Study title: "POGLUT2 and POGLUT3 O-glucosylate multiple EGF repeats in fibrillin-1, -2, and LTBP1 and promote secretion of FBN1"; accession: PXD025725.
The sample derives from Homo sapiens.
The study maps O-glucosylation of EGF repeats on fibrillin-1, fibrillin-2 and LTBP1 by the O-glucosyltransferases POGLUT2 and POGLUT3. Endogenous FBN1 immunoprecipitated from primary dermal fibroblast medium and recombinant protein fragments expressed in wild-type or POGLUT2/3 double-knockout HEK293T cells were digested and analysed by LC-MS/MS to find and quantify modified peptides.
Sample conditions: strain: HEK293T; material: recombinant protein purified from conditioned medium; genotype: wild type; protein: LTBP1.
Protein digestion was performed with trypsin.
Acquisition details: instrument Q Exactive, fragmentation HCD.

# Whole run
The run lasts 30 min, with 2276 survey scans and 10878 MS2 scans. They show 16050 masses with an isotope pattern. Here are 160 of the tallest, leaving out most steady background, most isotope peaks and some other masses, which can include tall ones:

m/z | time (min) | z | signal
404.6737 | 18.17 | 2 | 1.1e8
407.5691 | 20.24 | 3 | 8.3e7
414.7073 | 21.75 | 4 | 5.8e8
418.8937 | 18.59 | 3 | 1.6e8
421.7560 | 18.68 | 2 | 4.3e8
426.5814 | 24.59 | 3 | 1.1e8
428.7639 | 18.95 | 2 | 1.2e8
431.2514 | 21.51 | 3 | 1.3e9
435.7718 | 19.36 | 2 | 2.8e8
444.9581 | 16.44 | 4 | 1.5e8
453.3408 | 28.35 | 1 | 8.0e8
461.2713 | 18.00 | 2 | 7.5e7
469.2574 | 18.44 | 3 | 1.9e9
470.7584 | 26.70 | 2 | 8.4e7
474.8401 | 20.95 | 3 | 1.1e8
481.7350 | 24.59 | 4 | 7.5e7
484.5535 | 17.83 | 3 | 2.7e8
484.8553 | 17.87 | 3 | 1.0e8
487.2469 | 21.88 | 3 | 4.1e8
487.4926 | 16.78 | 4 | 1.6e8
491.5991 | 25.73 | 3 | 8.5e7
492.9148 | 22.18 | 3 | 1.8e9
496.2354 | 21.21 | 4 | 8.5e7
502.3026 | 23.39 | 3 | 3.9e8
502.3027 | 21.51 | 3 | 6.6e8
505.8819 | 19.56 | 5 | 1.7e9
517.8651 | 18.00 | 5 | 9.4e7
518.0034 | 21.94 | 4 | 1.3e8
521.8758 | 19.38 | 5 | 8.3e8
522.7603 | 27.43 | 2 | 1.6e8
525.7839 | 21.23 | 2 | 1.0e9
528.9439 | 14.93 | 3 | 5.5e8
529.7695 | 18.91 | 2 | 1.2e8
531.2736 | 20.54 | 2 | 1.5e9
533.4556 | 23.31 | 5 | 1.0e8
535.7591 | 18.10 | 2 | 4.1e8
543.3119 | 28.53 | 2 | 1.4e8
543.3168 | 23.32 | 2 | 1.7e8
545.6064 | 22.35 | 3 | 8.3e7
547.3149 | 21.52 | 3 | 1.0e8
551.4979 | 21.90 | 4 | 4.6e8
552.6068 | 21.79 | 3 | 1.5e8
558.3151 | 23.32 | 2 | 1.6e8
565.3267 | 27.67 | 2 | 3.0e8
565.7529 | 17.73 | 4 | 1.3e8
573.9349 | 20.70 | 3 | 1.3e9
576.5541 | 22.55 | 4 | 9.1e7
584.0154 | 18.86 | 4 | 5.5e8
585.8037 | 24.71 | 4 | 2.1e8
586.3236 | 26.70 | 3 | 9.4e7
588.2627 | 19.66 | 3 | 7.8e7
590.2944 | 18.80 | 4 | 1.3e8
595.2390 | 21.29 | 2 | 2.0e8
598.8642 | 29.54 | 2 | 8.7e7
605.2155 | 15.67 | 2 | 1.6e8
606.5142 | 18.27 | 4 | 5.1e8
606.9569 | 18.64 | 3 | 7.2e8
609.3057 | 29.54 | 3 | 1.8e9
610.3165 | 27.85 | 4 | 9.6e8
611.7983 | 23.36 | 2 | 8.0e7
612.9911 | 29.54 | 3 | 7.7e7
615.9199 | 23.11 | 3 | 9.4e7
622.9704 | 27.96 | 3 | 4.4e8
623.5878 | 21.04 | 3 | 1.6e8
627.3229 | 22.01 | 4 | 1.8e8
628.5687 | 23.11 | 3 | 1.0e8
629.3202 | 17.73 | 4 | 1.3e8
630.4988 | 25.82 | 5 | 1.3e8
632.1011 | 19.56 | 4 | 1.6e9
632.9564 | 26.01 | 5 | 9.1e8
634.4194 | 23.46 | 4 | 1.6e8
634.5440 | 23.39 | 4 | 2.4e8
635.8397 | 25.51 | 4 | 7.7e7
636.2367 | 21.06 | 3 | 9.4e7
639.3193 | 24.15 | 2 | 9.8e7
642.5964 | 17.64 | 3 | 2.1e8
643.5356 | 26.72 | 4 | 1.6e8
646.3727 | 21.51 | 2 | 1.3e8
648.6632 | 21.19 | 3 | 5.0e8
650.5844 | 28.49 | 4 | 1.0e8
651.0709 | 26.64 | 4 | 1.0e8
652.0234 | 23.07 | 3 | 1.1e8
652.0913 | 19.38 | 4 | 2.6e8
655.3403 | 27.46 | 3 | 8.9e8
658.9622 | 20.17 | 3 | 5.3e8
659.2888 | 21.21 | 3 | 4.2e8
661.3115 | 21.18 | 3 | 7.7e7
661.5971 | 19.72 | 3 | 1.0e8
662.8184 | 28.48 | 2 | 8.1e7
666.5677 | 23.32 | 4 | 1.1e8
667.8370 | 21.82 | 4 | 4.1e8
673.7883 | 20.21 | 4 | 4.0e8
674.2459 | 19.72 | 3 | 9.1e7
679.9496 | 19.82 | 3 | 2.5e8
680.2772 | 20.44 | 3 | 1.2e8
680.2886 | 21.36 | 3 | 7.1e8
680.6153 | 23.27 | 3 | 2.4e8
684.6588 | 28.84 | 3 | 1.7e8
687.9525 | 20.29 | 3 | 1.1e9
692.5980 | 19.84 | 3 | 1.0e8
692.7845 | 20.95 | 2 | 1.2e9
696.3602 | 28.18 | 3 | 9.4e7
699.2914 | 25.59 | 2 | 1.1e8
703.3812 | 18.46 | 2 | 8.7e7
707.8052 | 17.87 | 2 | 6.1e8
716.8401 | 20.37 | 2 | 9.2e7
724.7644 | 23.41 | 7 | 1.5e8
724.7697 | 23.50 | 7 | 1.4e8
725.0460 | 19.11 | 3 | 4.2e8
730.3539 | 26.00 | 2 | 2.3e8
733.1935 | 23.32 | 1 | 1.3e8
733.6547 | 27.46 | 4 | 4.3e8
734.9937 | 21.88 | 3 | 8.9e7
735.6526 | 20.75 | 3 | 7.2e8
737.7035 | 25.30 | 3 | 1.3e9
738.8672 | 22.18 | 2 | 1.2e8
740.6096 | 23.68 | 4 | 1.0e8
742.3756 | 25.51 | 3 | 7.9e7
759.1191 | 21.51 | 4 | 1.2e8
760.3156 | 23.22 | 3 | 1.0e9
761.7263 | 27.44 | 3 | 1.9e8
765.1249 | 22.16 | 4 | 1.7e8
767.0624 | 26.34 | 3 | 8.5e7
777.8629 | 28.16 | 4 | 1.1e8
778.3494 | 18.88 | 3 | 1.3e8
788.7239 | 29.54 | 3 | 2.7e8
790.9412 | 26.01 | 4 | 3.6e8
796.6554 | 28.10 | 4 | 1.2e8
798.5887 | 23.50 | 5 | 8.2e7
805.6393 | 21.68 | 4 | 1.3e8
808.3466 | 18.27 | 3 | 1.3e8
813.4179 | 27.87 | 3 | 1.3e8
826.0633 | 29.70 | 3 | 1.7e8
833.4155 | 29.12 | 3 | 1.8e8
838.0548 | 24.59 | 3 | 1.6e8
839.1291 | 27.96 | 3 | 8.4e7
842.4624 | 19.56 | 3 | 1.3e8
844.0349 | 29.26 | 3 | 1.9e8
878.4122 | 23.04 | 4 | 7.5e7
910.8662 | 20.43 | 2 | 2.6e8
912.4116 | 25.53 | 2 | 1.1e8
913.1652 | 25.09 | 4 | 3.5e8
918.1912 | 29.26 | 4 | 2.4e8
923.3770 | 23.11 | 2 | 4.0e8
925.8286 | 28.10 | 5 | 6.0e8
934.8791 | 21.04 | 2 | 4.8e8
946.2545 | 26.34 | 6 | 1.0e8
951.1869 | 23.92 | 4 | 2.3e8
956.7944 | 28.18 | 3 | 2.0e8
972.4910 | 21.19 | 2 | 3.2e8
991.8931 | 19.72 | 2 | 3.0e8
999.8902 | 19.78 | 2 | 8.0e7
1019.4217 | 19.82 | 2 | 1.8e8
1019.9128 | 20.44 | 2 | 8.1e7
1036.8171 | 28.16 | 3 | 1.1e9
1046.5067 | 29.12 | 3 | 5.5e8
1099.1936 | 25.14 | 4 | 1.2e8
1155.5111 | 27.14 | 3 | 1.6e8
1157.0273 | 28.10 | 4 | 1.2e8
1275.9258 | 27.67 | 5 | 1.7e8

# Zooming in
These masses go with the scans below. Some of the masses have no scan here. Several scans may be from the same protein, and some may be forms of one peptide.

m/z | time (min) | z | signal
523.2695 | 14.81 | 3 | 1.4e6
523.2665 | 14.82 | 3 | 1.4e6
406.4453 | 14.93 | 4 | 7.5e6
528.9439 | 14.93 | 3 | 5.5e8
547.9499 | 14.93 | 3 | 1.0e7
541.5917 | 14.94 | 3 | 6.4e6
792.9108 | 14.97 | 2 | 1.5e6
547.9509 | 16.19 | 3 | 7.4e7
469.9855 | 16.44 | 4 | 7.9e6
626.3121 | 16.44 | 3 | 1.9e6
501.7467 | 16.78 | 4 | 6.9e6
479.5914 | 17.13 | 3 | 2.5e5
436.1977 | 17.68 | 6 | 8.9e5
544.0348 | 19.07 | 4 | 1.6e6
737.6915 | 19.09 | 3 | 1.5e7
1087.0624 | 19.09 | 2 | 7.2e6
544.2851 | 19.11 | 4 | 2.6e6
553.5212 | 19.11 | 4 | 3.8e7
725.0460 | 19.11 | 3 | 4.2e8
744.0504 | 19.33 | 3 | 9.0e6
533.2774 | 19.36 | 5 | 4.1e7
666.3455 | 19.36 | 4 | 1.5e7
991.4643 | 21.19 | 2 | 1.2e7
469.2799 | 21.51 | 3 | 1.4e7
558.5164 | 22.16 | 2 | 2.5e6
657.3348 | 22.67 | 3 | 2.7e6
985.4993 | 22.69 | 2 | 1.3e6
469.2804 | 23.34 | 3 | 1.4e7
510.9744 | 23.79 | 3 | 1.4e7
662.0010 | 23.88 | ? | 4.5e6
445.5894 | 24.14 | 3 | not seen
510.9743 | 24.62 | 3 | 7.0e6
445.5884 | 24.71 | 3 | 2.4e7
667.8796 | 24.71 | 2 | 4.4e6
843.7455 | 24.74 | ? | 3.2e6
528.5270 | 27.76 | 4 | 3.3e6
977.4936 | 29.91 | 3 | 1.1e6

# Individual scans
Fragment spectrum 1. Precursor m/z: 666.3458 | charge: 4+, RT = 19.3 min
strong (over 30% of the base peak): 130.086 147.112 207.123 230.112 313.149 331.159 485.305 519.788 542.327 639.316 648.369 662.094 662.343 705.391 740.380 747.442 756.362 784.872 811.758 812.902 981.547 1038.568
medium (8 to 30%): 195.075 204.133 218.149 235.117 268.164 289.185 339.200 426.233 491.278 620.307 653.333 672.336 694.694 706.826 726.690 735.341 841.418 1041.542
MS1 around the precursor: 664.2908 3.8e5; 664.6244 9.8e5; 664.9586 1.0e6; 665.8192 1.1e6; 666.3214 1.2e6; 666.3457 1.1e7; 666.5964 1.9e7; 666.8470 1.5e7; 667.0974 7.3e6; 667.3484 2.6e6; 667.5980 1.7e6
Best hit: TQTIHSTYSHQQVIPH(+57.02)VYPVAAK
Estimated confidence: 70%
Protein: Latent-transforming growth factor beta-binding protein 1 (LTBP1, Q14766), if the peptide is right
Ions assigned: 230.112 [b2] | 740.380 [y19+++] | 519.788 [y9++] | 1038.568 [y9] | 485.305 [y5] | 648.369 [y6] | 811.758 [y21+++] | 331.159 [b3] | 313.149 [b3-H2O] | 639.316 [b16+++] | 147.112 [y1] | 130.086 [y1-NH3] | 756.362 [b13++] | 812.902 [b14++] | 747.442 [y7] | 662.343 [parent-NH3++++ M+1] | 662.094 [parent-NH3++++] | 706.826 [b12++] | 218.149 [y2] | 694.694 [y18+++] | 268.164 [int. PVA] | 289.185 [y3] | 1041.542 [y18++] | 672.336 [b17+++] | 726.690 [b18+++] | 426.233 [b4-H2O] | 339.200 [int. PVAA]

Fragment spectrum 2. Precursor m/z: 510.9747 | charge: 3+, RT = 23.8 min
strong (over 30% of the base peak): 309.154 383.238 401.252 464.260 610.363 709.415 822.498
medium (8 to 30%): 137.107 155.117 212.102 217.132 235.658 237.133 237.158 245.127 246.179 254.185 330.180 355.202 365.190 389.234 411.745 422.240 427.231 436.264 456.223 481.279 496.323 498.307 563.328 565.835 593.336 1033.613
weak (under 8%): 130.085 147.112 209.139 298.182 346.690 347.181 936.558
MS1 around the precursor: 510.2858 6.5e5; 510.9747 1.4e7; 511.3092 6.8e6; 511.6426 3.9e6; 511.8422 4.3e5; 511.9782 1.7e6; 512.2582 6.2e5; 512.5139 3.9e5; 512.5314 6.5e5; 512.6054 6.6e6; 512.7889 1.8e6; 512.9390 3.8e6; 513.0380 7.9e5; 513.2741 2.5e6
Best hit: (+26.02)-VKFPPNIVNIHVK
Estimated confidence: 90%
Protein: Latent-transforming growth factor beta-binding protein 1 (LTBP1, Q14766)
Ions assigned: 610.363 [y5] | 309.154 [int. PPN] | 401.252 [b3] | 464.260 [int. VNIH] | 383.238 [y3] | 365.190 [int. NIH] | 237.158 [b2-NH3] | 237.133 [int. HV] | 565.835 [y10++] | 355.202 [b6++] | 498.307 [b4] | 456.223 [int. FPPN] | 496.323 [y4] | 212.102 [int. PN] | 1033.613 [y9] | 593.336 [y5-NH3] | 411.745 [b7++] | 217.132 [int. FP-CO] | 481.279 [b4-NH3] | 245.127 [int. FP] | 254.185 [b2] | 422.240 [int. PPNI] | 246.179 [y2] | 147.112 [y1] | 346.690 [b6-NH3++] | 936.558 [y8] | 209.139 [int. HV-CO] | 298.182 [b5++] | 130.085 [y1-NH3]

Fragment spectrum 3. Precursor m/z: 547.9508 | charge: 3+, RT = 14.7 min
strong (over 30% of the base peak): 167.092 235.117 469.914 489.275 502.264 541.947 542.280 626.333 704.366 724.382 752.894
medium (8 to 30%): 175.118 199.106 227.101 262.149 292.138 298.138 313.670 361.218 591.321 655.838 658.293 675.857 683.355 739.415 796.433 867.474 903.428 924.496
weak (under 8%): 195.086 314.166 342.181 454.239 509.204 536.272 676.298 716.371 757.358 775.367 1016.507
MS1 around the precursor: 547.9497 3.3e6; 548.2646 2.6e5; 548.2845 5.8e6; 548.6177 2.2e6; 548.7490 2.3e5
Best hit: H(+57.02)PPEASVQIHQVSR
Estimated confidence: 55%
Alternatives: HPPE(+57.02)ASVQIHQVSR (5%); (+57.02)-HPPEASVQIHQVSR (5%)
Same sequence; the site is what is uncertain.
Protein: Latent-transforming growth factor beta-binding protein 1 (LTBP1, Q14766), if the peptide is right
Ions assigned for the leading candidate: 167.092 [a1] | 542.280 [parent-H2O+++ M+1] | 541.947 [parent-H2O+++] | 724.382 [y13++] | 626.333 [y5] | 489.275 [y4] | 313.670 [y5++] | 675.857 [y12++] | 903.428 [b8] | 739.415 [y6] | 292.138 [b2] | 361.218 [y3] | 175.118 [y1] | 227.101 [int. PE] | 867.474 [y7] | 199.106 [int. PE-CO] | 298.138 [int. PEA] | 658.293 [b6-H2O] | 262.149 [y2] | 775.367 [b7] | 676.298 [b6] | 1016.507 [b9] | 757.358 [b7-H2O]

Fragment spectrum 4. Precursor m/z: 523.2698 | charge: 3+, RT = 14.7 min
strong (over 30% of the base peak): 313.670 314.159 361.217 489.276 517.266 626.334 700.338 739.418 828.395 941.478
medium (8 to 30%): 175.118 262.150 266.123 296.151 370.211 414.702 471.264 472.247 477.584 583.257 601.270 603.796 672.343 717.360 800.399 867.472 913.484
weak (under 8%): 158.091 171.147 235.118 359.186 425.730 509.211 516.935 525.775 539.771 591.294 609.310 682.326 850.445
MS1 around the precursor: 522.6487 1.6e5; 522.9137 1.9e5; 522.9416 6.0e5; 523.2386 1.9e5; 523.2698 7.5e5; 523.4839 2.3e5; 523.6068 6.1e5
Best hit: HPPEASVQ(-17.03)IHQVSR
Estimated confidence: 75%
Protein: Latent-transforming growth factor beta-binding protein 1 (LTBP1, Q14766), if the peptide is right
Ions assigned: 626.334 [y5] | 489.276 [y4] | 314.159 [b3-H2O] | 313.670 [y5++] | 700.338 [b7-H2O] | 361.217 [y3] | 517.266 [parent-H2O+++] | 739.418 [y6] | 601.270 [b6-H2O] | 175.118 [y1] | 471.264 [y4-H2O] | 472.247 [y4-NH3] | 262.150 [y2] | 477.584 [y13+++] | 370.211 [y6++] | 266.123 [int. HQ] | 235.118 [b2] | 158.091 [y1-NH3] | 850.445 [y7] | 609.310 [y5-NH3] | 425.730 [y7++]

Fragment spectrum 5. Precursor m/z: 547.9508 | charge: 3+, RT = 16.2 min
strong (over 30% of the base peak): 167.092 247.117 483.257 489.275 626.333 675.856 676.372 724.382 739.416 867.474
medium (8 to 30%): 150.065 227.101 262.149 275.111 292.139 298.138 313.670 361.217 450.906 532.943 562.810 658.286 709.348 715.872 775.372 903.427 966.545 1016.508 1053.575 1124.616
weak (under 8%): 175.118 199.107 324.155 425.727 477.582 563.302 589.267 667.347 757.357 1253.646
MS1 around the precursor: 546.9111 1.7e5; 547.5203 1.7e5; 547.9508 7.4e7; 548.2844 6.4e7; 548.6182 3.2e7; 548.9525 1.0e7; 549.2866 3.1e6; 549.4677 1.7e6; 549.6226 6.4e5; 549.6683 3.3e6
Best hit: H(+57.02)PPEASVQIHQVSR
Estimated confidence: 85%
Protein: Latent-transforming growth factor beta-binding protein 1 (LTBP1, Q14766)
Ions assigned: 167.092 [a1] | 724.382 [y13++] | 483.257 [y13+++] | 626.333 [y5] | 675.856 [y12++] | 489.275 [y4] | 739.416 [y6] | 867.474 [y7] | 313.670 [y5++] | 903.427 [b8] | 450.906 [y12+++] | 292.139 [b2] | 1124.616 [y10] | 658.286 [b6-H2O] | 562.810 [y10++] | 361.217 [y3] | 1053.575 [y9] | 227.101 [int. PE] | 775.372 [b7] | 715.872 [y13-NH3++] | 298.138 [int. PEA] | 966.545 [y8] | 1016.508 [b9] | 262.149 [y2] | 425.727 [y7-NH3++] | 589.267 [b5] | 175.118 [y1] | 667.347 [y12-NH3++] | 757.357 [b7-H2O] | 199.107 [int. PE-CO] | 324.155 [int. PPE] | 1253.646 [y11]

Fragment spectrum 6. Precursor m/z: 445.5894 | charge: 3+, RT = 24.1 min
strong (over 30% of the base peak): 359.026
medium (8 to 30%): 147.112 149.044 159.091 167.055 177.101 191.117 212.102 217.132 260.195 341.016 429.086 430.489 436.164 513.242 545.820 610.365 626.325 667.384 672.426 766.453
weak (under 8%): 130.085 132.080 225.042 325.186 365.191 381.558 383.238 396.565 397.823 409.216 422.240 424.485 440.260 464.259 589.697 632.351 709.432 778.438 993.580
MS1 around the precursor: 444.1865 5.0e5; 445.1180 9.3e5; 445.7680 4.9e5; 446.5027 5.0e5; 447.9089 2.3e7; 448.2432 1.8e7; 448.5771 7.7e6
Best hit: no reliable match

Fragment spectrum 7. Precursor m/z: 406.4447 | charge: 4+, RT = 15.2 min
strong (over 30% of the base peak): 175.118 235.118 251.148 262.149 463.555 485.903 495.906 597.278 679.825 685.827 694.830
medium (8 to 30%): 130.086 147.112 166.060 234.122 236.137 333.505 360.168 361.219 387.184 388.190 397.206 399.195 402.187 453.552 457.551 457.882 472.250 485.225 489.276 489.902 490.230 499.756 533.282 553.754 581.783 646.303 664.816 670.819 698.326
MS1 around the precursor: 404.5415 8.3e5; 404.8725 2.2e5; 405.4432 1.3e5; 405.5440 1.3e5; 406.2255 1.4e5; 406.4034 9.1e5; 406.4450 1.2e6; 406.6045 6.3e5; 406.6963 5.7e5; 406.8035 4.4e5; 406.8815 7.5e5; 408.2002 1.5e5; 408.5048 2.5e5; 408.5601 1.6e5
Best hit: no peptide assigned

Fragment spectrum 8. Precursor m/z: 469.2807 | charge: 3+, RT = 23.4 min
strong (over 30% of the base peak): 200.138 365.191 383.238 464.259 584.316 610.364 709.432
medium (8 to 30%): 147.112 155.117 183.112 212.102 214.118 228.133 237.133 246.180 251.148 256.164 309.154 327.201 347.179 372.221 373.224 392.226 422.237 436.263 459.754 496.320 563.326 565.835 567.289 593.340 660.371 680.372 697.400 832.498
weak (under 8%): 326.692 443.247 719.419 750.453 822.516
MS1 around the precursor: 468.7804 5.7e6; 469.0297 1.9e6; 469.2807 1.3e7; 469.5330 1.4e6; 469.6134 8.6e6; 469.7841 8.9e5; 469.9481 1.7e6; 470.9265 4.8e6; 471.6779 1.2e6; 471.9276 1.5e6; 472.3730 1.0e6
Relative to scan 2, the neutral mass is about 125.08 Da lighter. The peaks in common include scan 2's y1, y2, y3, y4, y5 and y10++. Moved by the same mass: scan 2's b4 to 373.224 (b3 here).
Best hit: KFPPNIVNIHVK
Estimated confidence: 99%
Protein: Latent-transforming growth factor beta-binding protein 1 (LTBP1, Q14766)
Ions assigned: 709.432 [y6] | 200.138 [int. NI-CO] | 610.364 [y5] | 584.316 [b5] | 464.259 [int. VNIH] | 383.238 [y3] | 365.191 [int. NIH] | 309.154 [int. PPN] | 327.201 [int. NIV] | 228.133 [int. NI] | 697.400 [b6] | 567.289 [b5-NH3] | 565.835 [y10++] | 237.133 [int. HV] | 496.320 [y4] | 212.102 [int. PN] | 373.224 [b3] | 246.180 [y2] | 680.372 [b6-NH3] | 147.112 [y1] | 422.237 [int. PPNI] | 251.148 [int. IH] | 593.340 [y5-NH3] | 214.118 [int. VN] | 822.516 [y7]

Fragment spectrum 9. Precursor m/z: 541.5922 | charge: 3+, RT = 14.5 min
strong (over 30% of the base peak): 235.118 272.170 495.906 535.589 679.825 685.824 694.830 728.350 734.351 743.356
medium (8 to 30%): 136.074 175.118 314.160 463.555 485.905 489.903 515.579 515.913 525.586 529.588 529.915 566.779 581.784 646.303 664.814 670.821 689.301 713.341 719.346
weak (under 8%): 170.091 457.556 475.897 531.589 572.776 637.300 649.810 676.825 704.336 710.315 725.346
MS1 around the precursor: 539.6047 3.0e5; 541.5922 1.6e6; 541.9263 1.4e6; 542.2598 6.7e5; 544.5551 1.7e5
Best hit: none found

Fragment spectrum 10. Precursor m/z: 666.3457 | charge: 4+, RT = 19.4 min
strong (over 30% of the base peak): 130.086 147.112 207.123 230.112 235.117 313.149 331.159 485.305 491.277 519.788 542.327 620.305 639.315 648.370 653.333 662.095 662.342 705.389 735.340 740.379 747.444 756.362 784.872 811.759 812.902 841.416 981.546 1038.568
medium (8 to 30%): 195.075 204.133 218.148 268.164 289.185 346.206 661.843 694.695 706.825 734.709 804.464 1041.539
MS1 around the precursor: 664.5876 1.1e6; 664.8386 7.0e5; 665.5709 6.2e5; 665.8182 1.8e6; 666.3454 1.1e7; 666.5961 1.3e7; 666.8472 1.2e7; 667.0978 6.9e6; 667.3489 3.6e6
Best hit: no confident match

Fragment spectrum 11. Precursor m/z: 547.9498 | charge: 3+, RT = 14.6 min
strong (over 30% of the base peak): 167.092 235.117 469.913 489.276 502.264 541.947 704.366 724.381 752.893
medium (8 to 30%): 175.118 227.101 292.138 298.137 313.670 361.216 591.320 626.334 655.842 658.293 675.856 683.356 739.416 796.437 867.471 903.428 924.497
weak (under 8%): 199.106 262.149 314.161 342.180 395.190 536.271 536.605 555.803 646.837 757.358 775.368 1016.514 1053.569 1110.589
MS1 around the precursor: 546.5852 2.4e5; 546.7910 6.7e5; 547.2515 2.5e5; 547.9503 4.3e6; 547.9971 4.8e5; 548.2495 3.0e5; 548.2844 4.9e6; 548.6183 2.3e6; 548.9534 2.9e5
Best hit: no peptide assigned

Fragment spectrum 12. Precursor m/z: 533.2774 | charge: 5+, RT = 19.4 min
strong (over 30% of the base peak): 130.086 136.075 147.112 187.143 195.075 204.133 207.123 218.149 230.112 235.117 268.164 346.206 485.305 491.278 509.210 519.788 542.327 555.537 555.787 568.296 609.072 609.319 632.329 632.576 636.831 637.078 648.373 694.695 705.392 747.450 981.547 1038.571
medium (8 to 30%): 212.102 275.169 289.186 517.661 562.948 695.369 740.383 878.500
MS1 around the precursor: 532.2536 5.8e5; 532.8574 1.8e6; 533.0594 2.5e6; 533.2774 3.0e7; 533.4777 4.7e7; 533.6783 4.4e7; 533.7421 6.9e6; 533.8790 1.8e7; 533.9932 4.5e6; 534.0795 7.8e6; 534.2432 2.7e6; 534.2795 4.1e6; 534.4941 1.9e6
Best hit: TQTIHSTYSHQQVIPH(+57.02)VYPVAAK
Estimated confidence: 20%
Alternatives: TQTIHSTYSH(+57.02)QQVIPHVYPVAAK (5%); TQTIH(+57.02)STYSHQQVIPHVYPVAAK (5%)
Same sequence; the site is what is uncertain.
Protein: Latent-transforming growth factor beta-binding protein 1 (LTBP1, Q14766), if the peptide is right
Ions assigned for the leading candidate: 485.305 [y5] | 230.112 [b2] | 519.788 [y9++] | 648.373 [y6] | 694.695 [y18+++] | 147.112 [y1] | 130.086 [y1-NH3] | 136.075 [Imm-Y] | 747.450 [y7] | 1038.571 [y9] | 268.164 [int. PVA] | 218.149 [y2] | 740.383 [y19+++] | 289.186 [y3] | 212.102 [b2-H2O]

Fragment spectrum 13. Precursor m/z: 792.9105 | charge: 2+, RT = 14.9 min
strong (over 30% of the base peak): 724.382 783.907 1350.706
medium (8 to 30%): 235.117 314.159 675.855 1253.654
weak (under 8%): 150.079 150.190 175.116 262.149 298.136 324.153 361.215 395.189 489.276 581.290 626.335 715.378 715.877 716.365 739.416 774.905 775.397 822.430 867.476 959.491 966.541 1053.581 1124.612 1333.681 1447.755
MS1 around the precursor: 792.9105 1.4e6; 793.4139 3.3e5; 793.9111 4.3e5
Relative to scan 5, this peptide measures about 57.02 Da lighter. The peaks in common include scan 5's y6, y7, y8, y9, y10, y11, y12++ and y13++. Shifted by that mass: scan 5's b2 to 235.117, b9 to 959.491.
Best hit: HPPEASVQIHQVSR
Estimated confidence: 99%
Protein: Latent-transforming growth factor beta-binding protein 1 (LTBP1, Q14766)
Ions assigned: 724.382 [y13++] | 783.907 [parent-H2O++] | 1350.706 [y12] | 235.117 [b2] | 675.855 [y12++] | 314.159 [b3-H2O] | 1253.654 [y11] | 1447.755 [y13] | 626.335 [y5] | 1124.612 [y10] | 867.476 [y7] | 1053.581 [y9] | 715.877 [y13-H2O++ M+1] | 715.378 [y13-H2O++] | 739.416 [y6] | 489.276 [y4] | 175.116 [y1] | 966.541 [y8] | 395.189 [int. PPEA] | 324.153 [int. PPE] | 959.491 [b9] | 1333.681 [y12-NH3] | 361.215 [y3] | 581.290 [int. PPEASV] | 298.136 [int. PEA] | 262.149 [y2]

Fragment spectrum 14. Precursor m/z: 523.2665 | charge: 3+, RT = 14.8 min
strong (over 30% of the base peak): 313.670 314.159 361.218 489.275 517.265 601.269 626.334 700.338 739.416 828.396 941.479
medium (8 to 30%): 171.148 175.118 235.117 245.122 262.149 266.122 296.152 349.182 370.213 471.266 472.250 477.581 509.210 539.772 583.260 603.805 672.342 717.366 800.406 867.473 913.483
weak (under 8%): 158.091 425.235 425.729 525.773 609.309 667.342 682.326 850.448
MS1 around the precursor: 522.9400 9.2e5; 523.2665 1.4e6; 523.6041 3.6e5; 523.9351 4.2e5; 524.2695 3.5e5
Against scan 13, the neutral mass is about 17.03 Da lighter. Recurring here: that scan's b2, y1, y2, y3, y4, y5 and y6. Shifted by that mass, divided by the ion's charge: scan 13's y7 to 850.448, y12++ to 667.342.
Best hit: HPPEASVQ(-17.03)IHQVSR
Estimated confidence: 75%
Protein: Latent-transforming growth factor beta-binding protein 1 (LTBP1, Q14766), if the peptide is right
Ions assigned: 626.334 [y5] | 489.275 [y4] | 314.159 [b3-H2O] | 313.670 [y5++] | 700.338 [b7-H2O] | 517.265 [parent-H2O+++] | 361.218 [y3] | 739.416 [y6] | 601.269 [b6-H2O] | 175.118 [y1] | 472.250 [y4-NH3] | 471.266 [y4-H2O] | 262.149 [y2] | 477.581 [y13+++] | 235.117 [b2] | 245.122 [y2-NH3] | 266.122 [int. HQ] | 370.213 [y6++] | 158.091 [y1-NH3] | 850.448 [y7] | 609.309 [y5-NH3] | 425.729 [y7++] | 667.342 [y12++]

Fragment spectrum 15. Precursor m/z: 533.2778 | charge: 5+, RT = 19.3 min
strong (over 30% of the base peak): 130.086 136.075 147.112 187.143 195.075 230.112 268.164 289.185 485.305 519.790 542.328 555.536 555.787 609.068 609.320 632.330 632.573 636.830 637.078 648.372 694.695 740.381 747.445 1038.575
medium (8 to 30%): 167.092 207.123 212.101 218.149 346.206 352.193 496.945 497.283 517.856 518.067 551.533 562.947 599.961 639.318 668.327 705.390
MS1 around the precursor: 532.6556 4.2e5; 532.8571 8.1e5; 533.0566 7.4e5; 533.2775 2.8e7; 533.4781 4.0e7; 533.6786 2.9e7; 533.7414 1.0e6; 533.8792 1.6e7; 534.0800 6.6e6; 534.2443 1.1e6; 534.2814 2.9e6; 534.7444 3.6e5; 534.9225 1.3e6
Best hit: TQTIHSTYSHQQVIPH(+57.02)VYPVAAK
Estimated confidence: 70%
Protein: Latent-transforming growth factor beta-binding protein 1 (LTBP1, Q14766), if the peptide is right
Ions assigned: 485.305 [y5] | 230.112 [b2] | 519.790 [y9++] | 648.372 [y6] | 130.086 [y1-NH3] | 694.695 [y18+++] | 747.445 [y7] | 147.112 [y1] | 1038.575 [y9] | 740.381 [y19+++] | 268.164 [int. PVA] | 136.075 [Imm-Y] | 289.185 [y3] | 639.318 [b16+++] | 218.149 [y2] | 212.101 [b2-H2O] | 668.327 [b6]

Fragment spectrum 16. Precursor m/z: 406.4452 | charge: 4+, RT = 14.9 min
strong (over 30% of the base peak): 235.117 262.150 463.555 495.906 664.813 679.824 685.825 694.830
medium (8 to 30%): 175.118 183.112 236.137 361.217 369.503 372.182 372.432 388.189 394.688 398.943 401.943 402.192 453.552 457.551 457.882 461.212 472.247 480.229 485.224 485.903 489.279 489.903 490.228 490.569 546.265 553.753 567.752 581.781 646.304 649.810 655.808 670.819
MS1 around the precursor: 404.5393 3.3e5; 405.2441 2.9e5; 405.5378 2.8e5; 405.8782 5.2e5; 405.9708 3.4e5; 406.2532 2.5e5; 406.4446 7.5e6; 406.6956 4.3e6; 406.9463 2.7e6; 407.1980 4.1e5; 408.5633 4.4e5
Best hit: unidentified

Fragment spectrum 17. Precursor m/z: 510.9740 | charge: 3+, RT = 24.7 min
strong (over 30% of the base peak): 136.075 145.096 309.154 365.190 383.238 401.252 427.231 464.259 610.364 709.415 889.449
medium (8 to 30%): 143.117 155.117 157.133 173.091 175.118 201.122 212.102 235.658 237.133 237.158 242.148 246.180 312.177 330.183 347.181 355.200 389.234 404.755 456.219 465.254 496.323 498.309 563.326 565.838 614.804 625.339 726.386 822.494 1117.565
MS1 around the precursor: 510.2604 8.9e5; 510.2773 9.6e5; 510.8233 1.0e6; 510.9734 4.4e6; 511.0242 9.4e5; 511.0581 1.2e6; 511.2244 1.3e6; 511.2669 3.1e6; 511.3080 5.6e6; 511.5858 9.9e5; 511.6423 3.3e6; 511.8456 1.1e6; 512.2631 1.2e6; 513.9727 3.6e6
Same precursor as scan 2. Shared peaks include that scan's b3, b4, b6++, y2, y3, y4, y5 and y10++.
Best hit: (+26.02)-VKFPPNIVNIHVK
Estimated confidence: 85%
Protein: Latent-transforming growth factor beta-binding protein 1 (LTBP1, Q14766)
Ions assigned: 709.415 [b6] | 610.364 [y5] | 309.154 [int. PPN] | 383.238 [y3] | 401.252 [b3] | 365.190 [int. NIH] | 464.259 [int. VNIH] | 822.494 [b7] | 237.158 [b2-NH3] | 565.838 [y10++] | 498.309 [b4] | 496.323 [y4] | 246.180 [y2] | 355.200 [b6++]

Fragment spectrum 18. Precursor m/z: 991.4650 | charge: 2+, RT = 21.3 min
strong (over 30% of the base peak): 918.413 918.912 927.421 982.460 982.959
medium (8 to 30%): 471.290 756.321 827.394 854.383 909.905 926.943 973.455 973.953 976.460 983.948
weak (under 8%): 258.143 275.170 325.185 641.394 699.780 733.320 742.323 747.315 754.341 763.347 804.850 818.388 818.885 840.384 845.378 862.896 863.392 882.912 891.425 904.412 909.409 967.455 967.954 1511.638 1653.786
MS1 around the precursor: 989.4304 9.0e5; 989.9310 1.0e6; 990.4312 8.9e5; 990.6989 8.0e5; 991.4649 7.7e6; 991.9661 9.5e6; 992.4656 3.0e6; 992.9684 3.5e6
Best hit: no reliable match

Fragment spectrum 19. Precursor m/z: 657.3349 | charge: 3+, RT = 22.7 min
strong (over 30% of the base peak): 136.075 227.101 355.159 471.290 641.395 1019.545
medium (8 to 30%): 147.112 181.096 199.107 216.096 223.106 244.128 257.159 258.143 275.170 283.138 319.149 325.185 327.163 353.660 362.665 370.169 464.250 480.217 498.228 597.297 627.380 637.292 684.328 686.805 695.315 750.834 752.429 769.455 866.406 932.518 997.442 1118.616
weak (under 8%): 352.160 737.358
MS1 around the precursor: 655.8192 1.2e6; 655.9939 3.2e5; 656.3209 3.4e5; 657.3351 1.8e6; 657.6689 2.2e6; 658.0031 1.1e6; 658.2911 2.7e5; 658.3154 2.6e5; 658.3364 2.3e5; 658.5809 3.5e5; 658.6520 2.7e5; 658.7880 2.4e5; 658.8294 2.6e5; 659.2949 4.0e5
Best hit: (+26.02)-EAQPGQSQVSYQGLPVQK
Estimated confidence: 90%
Protein: Latent-transforming growth factor beta-binding protein 1 (LTBP1, Q14766)
Ions assigned: 471.290 [y4] | 355.159 [b3] | 136.075 [Imm-Y] | 641.395 [y6] | 1019.545 [y9] | 227.101 [b2] | 283.138 [int. QPG] | 498.228 [int. PGQSQ] | 199.107 [a2] | 932.518 [y8] | 275.170 [y2] | 325.185 [int. PVQ] | 752.429 [y7-NH3] | 769.455 [y7] | 258.143 [y2-NH3] | 216.096 [int. QS] | 597.297 [int. PGQSQV] | 1118.616 [y10] | 370.169 [int. PGQS] | 147.112 [y1] | 257.159 [y2-H2O] | 327.163 [a3] | 637.292 [b6]

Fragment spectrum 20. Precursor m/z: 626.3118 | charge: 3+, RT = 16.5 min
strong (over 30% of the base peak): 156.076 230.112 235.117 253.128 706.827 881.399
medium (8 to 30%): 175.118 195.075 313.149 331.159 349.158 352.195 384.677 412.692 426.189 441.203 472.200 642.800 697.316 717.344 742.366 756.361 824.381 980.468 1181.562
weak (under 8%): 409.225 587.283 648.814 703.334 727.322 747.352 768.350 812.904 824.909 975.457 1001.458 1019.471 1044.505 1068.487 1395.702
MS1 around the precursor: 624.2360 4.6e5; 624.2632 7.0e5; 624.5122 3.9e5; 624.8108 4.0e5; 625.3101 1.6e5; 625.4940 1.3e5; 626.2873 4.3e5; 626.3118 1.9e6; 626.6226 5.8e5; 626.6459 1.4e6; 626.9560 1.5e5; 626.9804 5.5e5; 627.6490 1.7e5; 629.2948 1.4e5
Best hit: TQTIHSTYSHQQVIPH
Estimated confidence: 99%
Protein: Latent-transforming growth factor beta-binding protein 1 (LTBP1, Q14766)
Ions assigned: 253.128 [y2] | 235.117 [y2-H2O] | 156.076 [y1] | 230.112 [b2] | 706.827 [b12++] | 756.361 [b13++] | 313.149 [b3-H2O] | 331.159 [b3] | 717.344 [y12++] | 642.800 [b11++] | 352.195 [int. TIH] | 1001.458 [b9-H2O] | 747.352 [b13-H2O++] | 812.904 [b14++] | 648.814 [y11++] | 1019.471 [b9]

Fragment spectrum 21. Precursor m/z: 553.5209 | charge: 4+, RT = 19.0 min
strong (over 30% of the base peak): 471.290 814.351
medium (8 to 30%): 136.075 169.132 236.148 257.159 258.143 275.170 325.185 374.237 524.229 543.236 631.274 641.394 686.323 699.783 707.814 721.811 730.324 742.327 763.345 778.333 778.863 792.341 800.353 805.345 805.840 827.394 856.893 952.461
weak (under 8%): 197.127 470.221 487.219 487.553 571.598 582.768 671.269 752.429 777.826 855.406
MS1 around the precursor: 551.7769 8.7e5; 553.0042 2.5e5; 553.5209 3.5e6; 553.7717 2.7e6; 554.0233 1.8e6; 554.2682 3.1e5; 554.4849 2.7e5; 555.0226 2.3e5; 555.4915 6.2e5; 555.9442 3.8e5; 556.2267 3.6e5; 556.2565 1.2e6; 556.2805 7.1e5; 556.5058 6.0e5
Best hit: no peptide assigned

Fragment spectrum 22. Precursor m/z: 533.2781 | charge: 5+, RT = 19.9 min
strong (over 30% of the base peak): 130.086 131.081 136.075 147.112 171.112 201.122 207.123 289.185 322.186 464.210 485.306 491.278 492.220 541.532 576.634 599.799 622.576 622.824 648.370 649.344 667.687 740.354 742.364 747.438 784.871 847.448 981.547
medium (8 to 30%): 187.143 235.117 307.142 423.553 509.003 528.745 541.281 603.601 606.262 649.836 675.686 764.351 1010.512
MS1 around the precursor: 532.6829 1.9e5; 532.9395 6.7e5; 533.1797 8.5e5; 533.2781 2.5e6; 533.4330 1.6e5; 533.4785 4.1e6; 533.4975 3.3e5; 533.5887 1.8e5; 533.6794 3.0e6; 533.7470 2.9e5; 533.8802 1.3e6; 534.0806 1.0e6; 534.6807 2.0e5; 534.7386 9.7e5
Best hit: (+57.02)-TQTIHSTYSHQQVIPHVYPVAAK
Estimated confidence: 25%
Alternatives: TQTIHSTYSH(+57.02)QQVIPHVYPVAAK (5%); TQTIH(+57.02)STYSHQQVIPHVYPVAAK (5%)
Same sequence; the site is what is uncertain.
Protein: Latent-transforming growth factor beta-binding protein 1 (LTBP1, Q14766), if the peptide is right
Ions assigned for the leading candidate: 485.306 [y5] | 201.122 [y2-NH3] | 648.370 [y6] | 747.438 [y7] | 147.112 [y1] | 136.075 [Imm-Y] | 491.278 [y9++] | 130.086 [y1-NH3] | 131.081 [a1] | 981.547 [y9] | 289.185 [y3] | 784.871 [b13++] | 675.686 [y18+++]

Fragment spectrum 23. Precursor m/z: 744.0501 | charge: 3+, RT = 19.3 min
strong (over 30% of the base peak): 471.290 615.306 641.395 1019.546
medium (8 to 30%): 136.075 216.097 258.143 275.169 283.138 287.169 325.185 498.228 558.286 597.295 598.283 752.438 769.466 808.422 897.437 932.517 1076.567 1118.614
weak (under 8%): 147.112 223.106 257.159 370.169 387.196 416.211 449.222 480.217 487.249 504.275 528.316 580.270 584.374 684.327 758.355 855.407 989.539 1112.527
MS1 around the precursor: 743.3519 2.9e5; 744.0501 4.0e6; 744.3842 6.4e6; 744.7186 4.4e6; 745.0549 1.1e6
Against scan 19, this peptide measures about 260.15 Da heavier. The peaks in common include scan 19's y1, y2, y4, y6, y8, y9 and y10. Shifted by that mass: scan 19's b2 to 487.249 (b4 here), b3 to 615.306 (b5 here), b6 to 897.437 (b8 here).
Best hit: (+57.02)-TKEAQPGQSQVSYQGLPVQK
Estimated confidence: 55%
Alternatives: TK(+57.02)EAQPGQSQVSYQGLPVQK (15%)
Same sequence; the site is what is uncertain.
Protein: Latent-transforming growth factor beta-binding protein 1 (LTBP1, Q14766), if the peptide is right
Ions assigned for the leading candidate: 471.290 [y4] | 615.306 [b5] | 1019.546 [y9] | 641.395 [y6] | 283.138 [int. QPG] | 597.295 [b5-H2O] | 498.228 [int. PGQSQ] | 598.283 [b5-NH3] | 1118.614 [y10] | 932.517 [y8] | 275.169 [y2] | 325.185 [int. PVQ] | 258.143 [y2-NH3] | 808.422 [y15++] | 136.075 [Imm-Y] | 287.169 [b2] | 216.097 [int. QS] | 897.437 [b8] | 257.159 [y2-H2O] | 487.249 [b4] | 1112.527 [b10] | 449.222 [b8++] | 584.374 [y5] | 370.169 [int. PGQS] | 147.112 [y1] | 416.211 [b3]

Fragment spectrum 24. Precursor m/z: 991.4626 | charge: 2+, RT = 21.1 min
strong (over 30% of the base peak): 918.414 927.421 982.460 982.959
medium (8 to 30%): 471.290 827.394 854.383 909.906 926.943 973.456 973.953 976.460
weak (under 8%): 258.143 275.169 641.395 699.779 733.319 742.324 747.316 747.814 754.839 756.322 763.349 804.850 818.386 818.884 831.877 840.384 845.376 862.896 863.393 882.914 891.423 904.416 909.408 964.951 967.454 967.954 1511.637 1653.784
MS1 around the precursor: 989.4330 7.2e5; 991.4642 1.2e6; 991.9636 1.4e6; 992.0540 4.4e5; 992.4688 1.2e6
Best hit: not identified

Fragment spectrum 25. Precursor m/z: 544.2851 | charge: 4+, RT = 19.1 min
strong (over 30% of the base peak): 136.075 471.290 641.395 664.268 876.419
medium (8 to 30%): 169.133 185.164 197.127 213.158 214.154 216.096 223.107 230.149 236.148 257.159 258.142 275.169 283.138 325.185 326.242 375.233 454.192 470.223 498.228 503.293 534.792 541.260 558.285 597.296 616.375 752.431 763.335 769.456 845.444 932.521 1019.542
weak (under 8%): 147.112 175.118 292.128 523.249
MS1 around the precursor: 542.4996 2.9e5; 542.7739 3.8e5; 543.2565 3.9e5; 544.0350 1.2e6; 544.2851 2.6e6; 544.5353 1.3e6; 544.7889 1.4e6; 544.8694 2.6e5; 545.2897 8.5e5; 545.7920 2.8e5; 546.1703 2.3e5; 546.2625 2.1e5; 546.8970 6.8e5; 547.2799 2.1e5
Best hit: TKEAQPGQSQVSYQGLPVQK picked at isotope +1
Estimated confidence: 90%
Protein: Latent-transforming growth factor beta-binding protein 1 (LTBP1, Q14766)
Ions assigned: 471.290 [y4] | 136.075 [Imm-Y] | 641.395 [y6] | 558.285 [b5] | 258.142 [y2-NH3] | 325.185 [int. PVQ] | 275.169 [y2] | 283.138 [int. QPG] | 752.431 [y7-NH3] | 498.228 [int. PGQSQ] | 197.127 [int. PV] | 236.148 [y4++] | 597.296 [int. PGQSQV] | 257.159 [y2-H2O] | 541.260 [b5-NH3] | 169.133 [int. PV-CO] | 216.096 [int. QS] | 230.149 [b2] | 932.521 [y8] | 769.456 [y7] | 1019.542 [y9] | 147.112 [y1] | 292.128 [int. YQ]

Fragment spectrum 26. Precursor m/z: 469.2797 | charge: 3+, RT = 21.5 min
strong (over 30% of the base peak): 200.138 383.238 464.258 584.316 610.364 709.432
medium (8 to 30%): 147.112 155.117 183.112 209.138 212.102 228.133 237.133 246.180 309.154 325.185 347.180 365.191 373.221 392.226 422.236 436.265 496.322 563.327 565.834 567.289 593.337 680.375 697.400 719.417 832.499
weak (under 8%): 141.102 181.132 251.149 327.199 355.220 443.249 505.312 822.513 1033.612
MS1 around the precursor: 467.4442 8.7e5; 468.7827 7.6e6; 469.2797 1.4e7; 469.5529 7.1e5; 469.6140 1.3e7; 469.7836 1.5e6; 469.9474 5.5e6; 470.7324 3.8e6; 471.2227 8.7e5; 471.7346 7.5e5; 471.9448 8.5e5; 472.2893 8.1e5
The same precursor as scan 8, but 2 min earlier. Shared peaks include scan 8's y1, y2, y3, y4, y5, y6, y7 and y10++.
Best hit: KFPPNIVNIHVK
Estimated confidence: 99%
Protein: Latent-transforming growth factor beta-binding protein 1 (LTBP1, Q14766)
Ions assigned: 200.138 [int. NI-CO] | 709.432 [y6] | 610.364 [y5] | 584.316 [b5] | 464.258 [int. VNIH] | 383.238 [y3] | 365.191 [int. NIH] | 697.400 [b6] | 309.154 [int. PPN] | 567.289 [b5-NH3] | 565.834 [y10++] | 237.133 [int. HV] | 228.133 [int. NI] | 496.322 [y4] | 593.337 [y5-NH3] | 212.102 [int. PN] | 373.221 [b3] | 680.375 [b6-NH3] | 422.236 [int. PPNI] | 246.180 [y2] | 209.138 [int. HV-CO] | 147.112 [y1] | 325.185 [int. PNI] | 822.513 [y7] | 1033.612 [y9] | 355.220 [y6++] | 251.149 [int. IH] | 327.199 [int. NIV]

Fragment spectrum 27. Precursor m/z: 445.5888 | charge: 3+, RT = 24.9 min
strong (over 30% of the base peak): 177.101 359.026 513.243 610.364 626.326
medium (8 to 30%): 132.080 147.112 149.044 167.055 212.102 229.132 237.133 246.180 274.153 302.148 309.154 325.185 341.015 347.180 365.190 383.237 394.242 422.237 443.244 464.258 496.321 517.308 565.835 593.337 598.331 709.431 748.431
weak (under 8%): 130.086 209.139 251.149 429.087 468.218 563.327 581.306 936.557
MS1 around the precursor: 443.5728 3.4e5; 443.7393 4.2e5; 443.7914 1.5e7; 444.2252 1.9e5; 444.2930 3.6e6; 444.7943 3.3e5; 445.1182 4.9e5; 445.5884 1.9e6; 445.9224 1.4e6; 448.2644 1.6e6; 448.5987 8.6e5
Compared with scan 26, the neutral mass is about 71.07 Da lighter. Recurring here: scan 26's y1, y2, y3, y4, y5, y6 and y10++. Moved by the same mass: scan 26's b3 to 302.148 (b2 here), b5 to 513.243 (b4 here), b6 to 626.326 (b5 here).
Best hit: (+57.02)-FPPNIVNIHVK
Estimated confidence: 90%
Protein: Latent-transforming growth factor beta-binding protein 1 (LTBP1, Q14766)
Ions assigned: 177.101 [a1] | 610.364 [y5] | 513.243 [b4] | 626.326 [b5] | 365.190 [int. NIH] | 383.237 [y3] | 709.431 [y6] | 464.258 [int. VNIH] | 565.835 [y10++] | 302.148 [b2] | 274.153 [a2] | 212.102 [int. PN] | 237.133 [int. HV] | 422.237 [int. PPNI] | 598.331 [a5] | 309.154 [int. PPN] | 517.308 [y9++] | 246.180 [y2] | 496.321 [y4] | 147.112 [y1] | 593.337 [y5-NH3] | 325.185 [int. PNI] | 936.557 [y8] | 251.149 [int. IH] | 209.139 [int. HV-CO] | 130.086 [y1-NH3]

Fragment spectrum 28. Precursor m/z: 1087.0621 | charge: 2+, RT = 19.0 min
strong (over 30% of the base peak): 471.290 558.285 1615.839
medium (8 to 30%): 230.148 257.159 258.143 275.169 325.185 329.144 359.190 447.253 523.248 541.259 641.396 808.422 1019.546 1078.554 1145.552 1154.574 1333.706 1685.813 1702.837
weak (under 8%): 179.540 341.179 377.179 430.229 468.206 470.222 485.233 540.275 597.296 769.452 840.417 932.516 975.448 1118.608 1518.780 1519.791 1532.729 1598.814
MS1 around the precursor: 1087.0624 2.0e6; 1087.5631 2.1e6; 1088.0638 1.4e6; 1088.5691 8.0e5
Compared with scan 19, this peptide measures about 203.13 Da heavier. Recurring here: that scan's y2, y4, y6, y7, y8, y9 and y10. Moved by the same mass: that scan's b2 to 430.229 (b4 here), b3 to 558.285 (b5 here), b6 to 840.417 (b8 here).
Best hit: TKEAQPGQSQVSYQGLPVQK
Estimated confidence: 99%
Protein: Latent-transforming growth factor beta-binding protein 1 (LTBP1, Q14766)
Ions assigned: 471.290 [y4] | 1615.839 [y15] | 558.285 [b5] | 1702.837 [b16] | 1019.546 [y9] | 541.259 [b5-NH3] | 275.169 [y2] | 325.185 [int. PVQ] | 641.396 [y6] | 258.143 [y2-NH3] | 1078.554 [parent-NH3++] | 1333.706 [y12] | 808.422 [y15++] | 230.148 [b2] | 257.159 [y2-H2O] | 1154.574 [b11] | 359.190 [b3] | 1685.813 [b16-NH3] | 329.144 [int. EAQ] | 1118.608 [y10] | 597.296 [int. PGQSQV] | 430.229 [b4] | 769.452 [y7] | 932.516 [y8] | 341.179 [b3-H2O] | 840.417 [b8] | 1598.814 [y15-NH3] | 540.275 [b5-H2O] | 1519.791 [y14 M+1] | 1532.729 [b14] | 1518.780 [y14]

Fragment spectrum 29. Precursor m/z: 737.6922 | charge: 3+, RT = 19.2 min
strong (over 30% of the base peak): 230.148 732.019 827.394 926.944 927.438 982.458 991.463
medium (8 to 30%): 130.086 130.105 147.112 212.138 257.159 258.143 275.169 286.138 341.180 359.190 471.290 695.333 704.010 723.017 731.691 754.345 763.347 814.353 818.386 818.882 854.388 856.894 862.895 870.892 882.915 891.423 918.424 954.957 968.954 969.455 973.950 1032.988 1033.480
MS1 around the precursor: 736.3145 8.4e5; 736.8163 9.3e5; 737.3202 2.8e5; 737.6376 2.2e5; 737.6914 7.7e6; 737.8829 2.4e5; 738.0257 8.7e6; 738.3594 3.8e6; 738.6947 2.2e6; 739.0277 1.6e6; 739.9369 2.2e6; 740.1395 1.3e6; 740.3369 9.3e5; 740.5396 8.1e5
Best hit: not identified

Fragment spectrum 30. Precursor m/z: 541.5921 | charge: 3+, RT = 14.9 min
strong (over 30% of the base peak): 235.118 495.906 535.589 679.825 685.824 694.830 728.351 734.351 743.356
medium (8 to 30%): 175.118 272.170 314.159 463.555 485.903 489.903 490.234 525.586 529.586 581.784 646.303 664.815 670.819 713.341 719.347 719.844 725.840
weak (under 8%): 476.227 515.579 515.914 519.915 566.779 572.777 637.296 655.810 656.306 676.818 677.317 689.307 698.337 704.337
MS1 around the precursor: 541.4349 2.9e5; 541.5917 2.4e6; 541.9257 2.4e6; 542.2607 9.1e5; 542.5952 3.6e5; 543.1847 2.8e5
Best hit: unidentified

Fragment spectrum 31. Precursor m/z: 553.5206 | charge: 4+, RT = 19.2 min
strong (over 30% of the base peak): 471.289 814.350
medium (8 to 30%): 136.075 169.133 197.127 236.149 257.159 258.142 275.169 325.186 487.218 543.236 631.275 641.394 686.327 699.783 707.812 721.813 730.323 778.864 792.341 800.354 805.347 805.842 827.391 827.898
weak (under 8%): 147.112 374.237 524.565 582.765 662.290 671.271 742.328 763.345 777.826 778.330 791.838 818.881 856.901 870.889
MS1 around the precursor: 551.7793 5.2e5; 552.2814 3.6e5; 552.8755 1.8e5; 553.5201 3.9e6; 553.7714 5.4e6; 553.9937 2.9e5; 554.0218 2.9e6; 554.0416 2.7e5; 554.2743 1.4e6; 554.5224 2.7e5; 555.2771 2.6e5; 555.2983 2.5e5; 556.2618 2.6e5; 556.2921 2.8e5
Best hit: no confident match

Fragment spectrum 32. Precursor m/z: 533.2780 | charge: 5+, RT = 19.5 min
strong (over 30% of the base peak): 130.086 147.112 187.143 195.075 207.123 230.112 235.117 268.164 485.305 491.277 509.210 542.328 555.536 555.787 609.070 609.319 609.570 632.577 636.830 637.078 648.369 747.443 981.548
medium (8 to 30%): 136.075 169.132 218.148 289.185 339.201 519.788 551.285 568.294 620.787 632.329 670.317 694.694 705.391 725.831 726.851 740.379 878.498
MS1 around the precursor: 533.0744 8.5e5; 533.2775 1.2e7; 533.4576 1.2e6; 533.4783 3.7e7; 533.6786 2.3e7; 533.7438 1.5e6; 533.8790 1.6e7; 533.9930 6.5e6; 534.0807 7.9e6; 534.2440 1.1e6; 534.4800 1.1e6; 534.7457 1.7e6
Best hit: TQTIHSTYSH(+57.02)QQVIPHVYPVAAK
Estimated confidence: 20%
Alternatives: TQTIH(+57.02)STYSHQQVIPHVYPVAAK (15%)
Same sequence; the site is what is uncertain.
Protein: Latent-transforming growth factor beta-binding protein 1 (LTBP1, Q14766), if the peptide is right
Ions assigned for the leading candidate: 485.305 [y5] | 648.369 [y6] | 230.112 [b2] | 147.112 [y1] | 130.086 [y1-NH3] | 747.443 [y7] | 491.277 [y9++] | 981.548 [y9] | 268.164 [int. PVA] | 289.185 [y3] | 218.148 [y2] | 136.075 [Imm-Y] | 694.694 [y18+++] | 740.379 [y19+++] | 339.201 [int. PVAA]

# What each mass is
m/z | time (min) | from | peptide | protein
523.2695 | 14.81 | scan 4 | HPPEASVQ(-17.03)IHQVSR (uncertain) | LTBP1, if the peptide is right
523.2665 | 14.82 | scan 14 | HPPEASVQ(-17.03)IHQVSR (uncertain) | LTBP1, if the peptide is right
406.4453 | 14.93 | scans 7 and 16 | unknown | -
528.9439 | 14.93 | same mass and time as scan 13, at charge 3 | HPPEASVQIHQVSR | LTBP1
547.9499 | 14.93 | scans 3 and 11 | H(+57.02)PPEASVQIHQVSR (uncertain) | LTBP1, if the peptide is right
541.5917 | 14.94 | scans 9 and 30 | unknown | -
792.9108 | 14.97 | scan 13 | HPPEASVQIHQVSR | LTBP1
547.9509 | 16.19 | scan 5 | H(+57.02)PPEASVQIHQVSR | LTBP1
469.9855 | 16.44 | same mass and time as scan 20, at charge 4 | TQTIHSTYSHQQVIPH | LTBP1
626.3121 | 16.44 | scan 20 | TQTIHSTYSHQQVIPH | LTBP1
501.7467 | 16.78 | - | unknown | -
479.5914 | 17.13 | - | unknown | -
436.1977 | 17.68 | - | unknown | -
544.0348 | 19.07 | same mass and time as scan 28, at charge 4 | TKEAQPGQSQVSYQGLPVQK | LTBP1
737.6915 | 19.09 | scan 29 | unknown | -
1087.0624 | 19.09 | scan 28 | TKEAQPGQSQVSYQGLPVQK | LTBP1
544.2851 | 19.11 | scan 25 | TKEAQPGQSQVSYQGLPVQK picked at isotope +1 | LTBP1
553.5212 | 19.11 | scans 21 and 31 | unknown | -
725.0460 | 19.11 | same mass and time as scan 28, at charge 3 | TKEAQPGQSQVSYQGLPVQK | LTBP1
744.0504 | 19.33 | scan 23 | (+57.02)-TKEAQPGQSQVSYQGLPVQK (uncertain) | LTBP1, if the peptide is right
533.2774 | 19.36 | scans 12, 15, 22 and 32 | TQTIHSTYSHQQVIPH(+57.02)VYPVAAK (uncertain) | LTBP1, if the peptide is right
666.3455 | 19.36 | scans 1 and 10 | TQTIHSTYSHQQVIPH(+57.02)VYPVAAK (uncertain) | LTBP1, if the peptide is right
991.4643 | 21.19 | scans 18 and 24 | unknown | -
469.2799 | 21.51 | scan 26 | KFPPNIVNIHVK | LTBP1
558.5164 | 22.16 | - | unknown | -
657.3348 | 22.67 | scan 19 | (+26.02)-EAQPGQSQVSYQGLPVQK | LTBP1
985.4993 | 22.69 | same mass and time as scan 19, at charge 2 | (+26.02)-EAQPGQSQVSYQGLPVQK | LTBP1
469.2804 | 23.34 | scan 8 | KFPPNIVNIHVK | LTBP1
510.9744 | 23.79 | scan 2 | (+26.02)-VKFPPNIVNIHVK | LTBP1
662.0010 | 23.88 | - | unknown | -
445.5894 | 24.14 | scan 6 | unknown | -
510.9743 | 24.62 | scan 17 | (+26.02)-VKFPPNIVNIHVK | LTBP1
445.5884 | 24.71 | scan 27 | (+57.02)-FPPNIVNIHVK | LTBP1
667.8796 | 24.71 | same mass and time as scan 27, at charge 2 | (+57.02)-FPPNIVNIHVK | LTBP1
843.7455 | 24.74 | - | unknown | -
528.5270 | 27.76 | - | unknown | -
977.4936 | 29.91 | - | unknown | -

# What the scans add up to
- Scans 2, 5, 8, 13, 17, 19, 20, 25, 26, 27 and 28: 7 peptides of Latent-transforming growth factor beta-binding protein 1 (LTBP1, Q14766). These scans cover residues 476-502 and 511-546 of its 1721 residues. Scans 1, 3, 4, 12, 14, 15, 22, 23 and 32 may belong here too.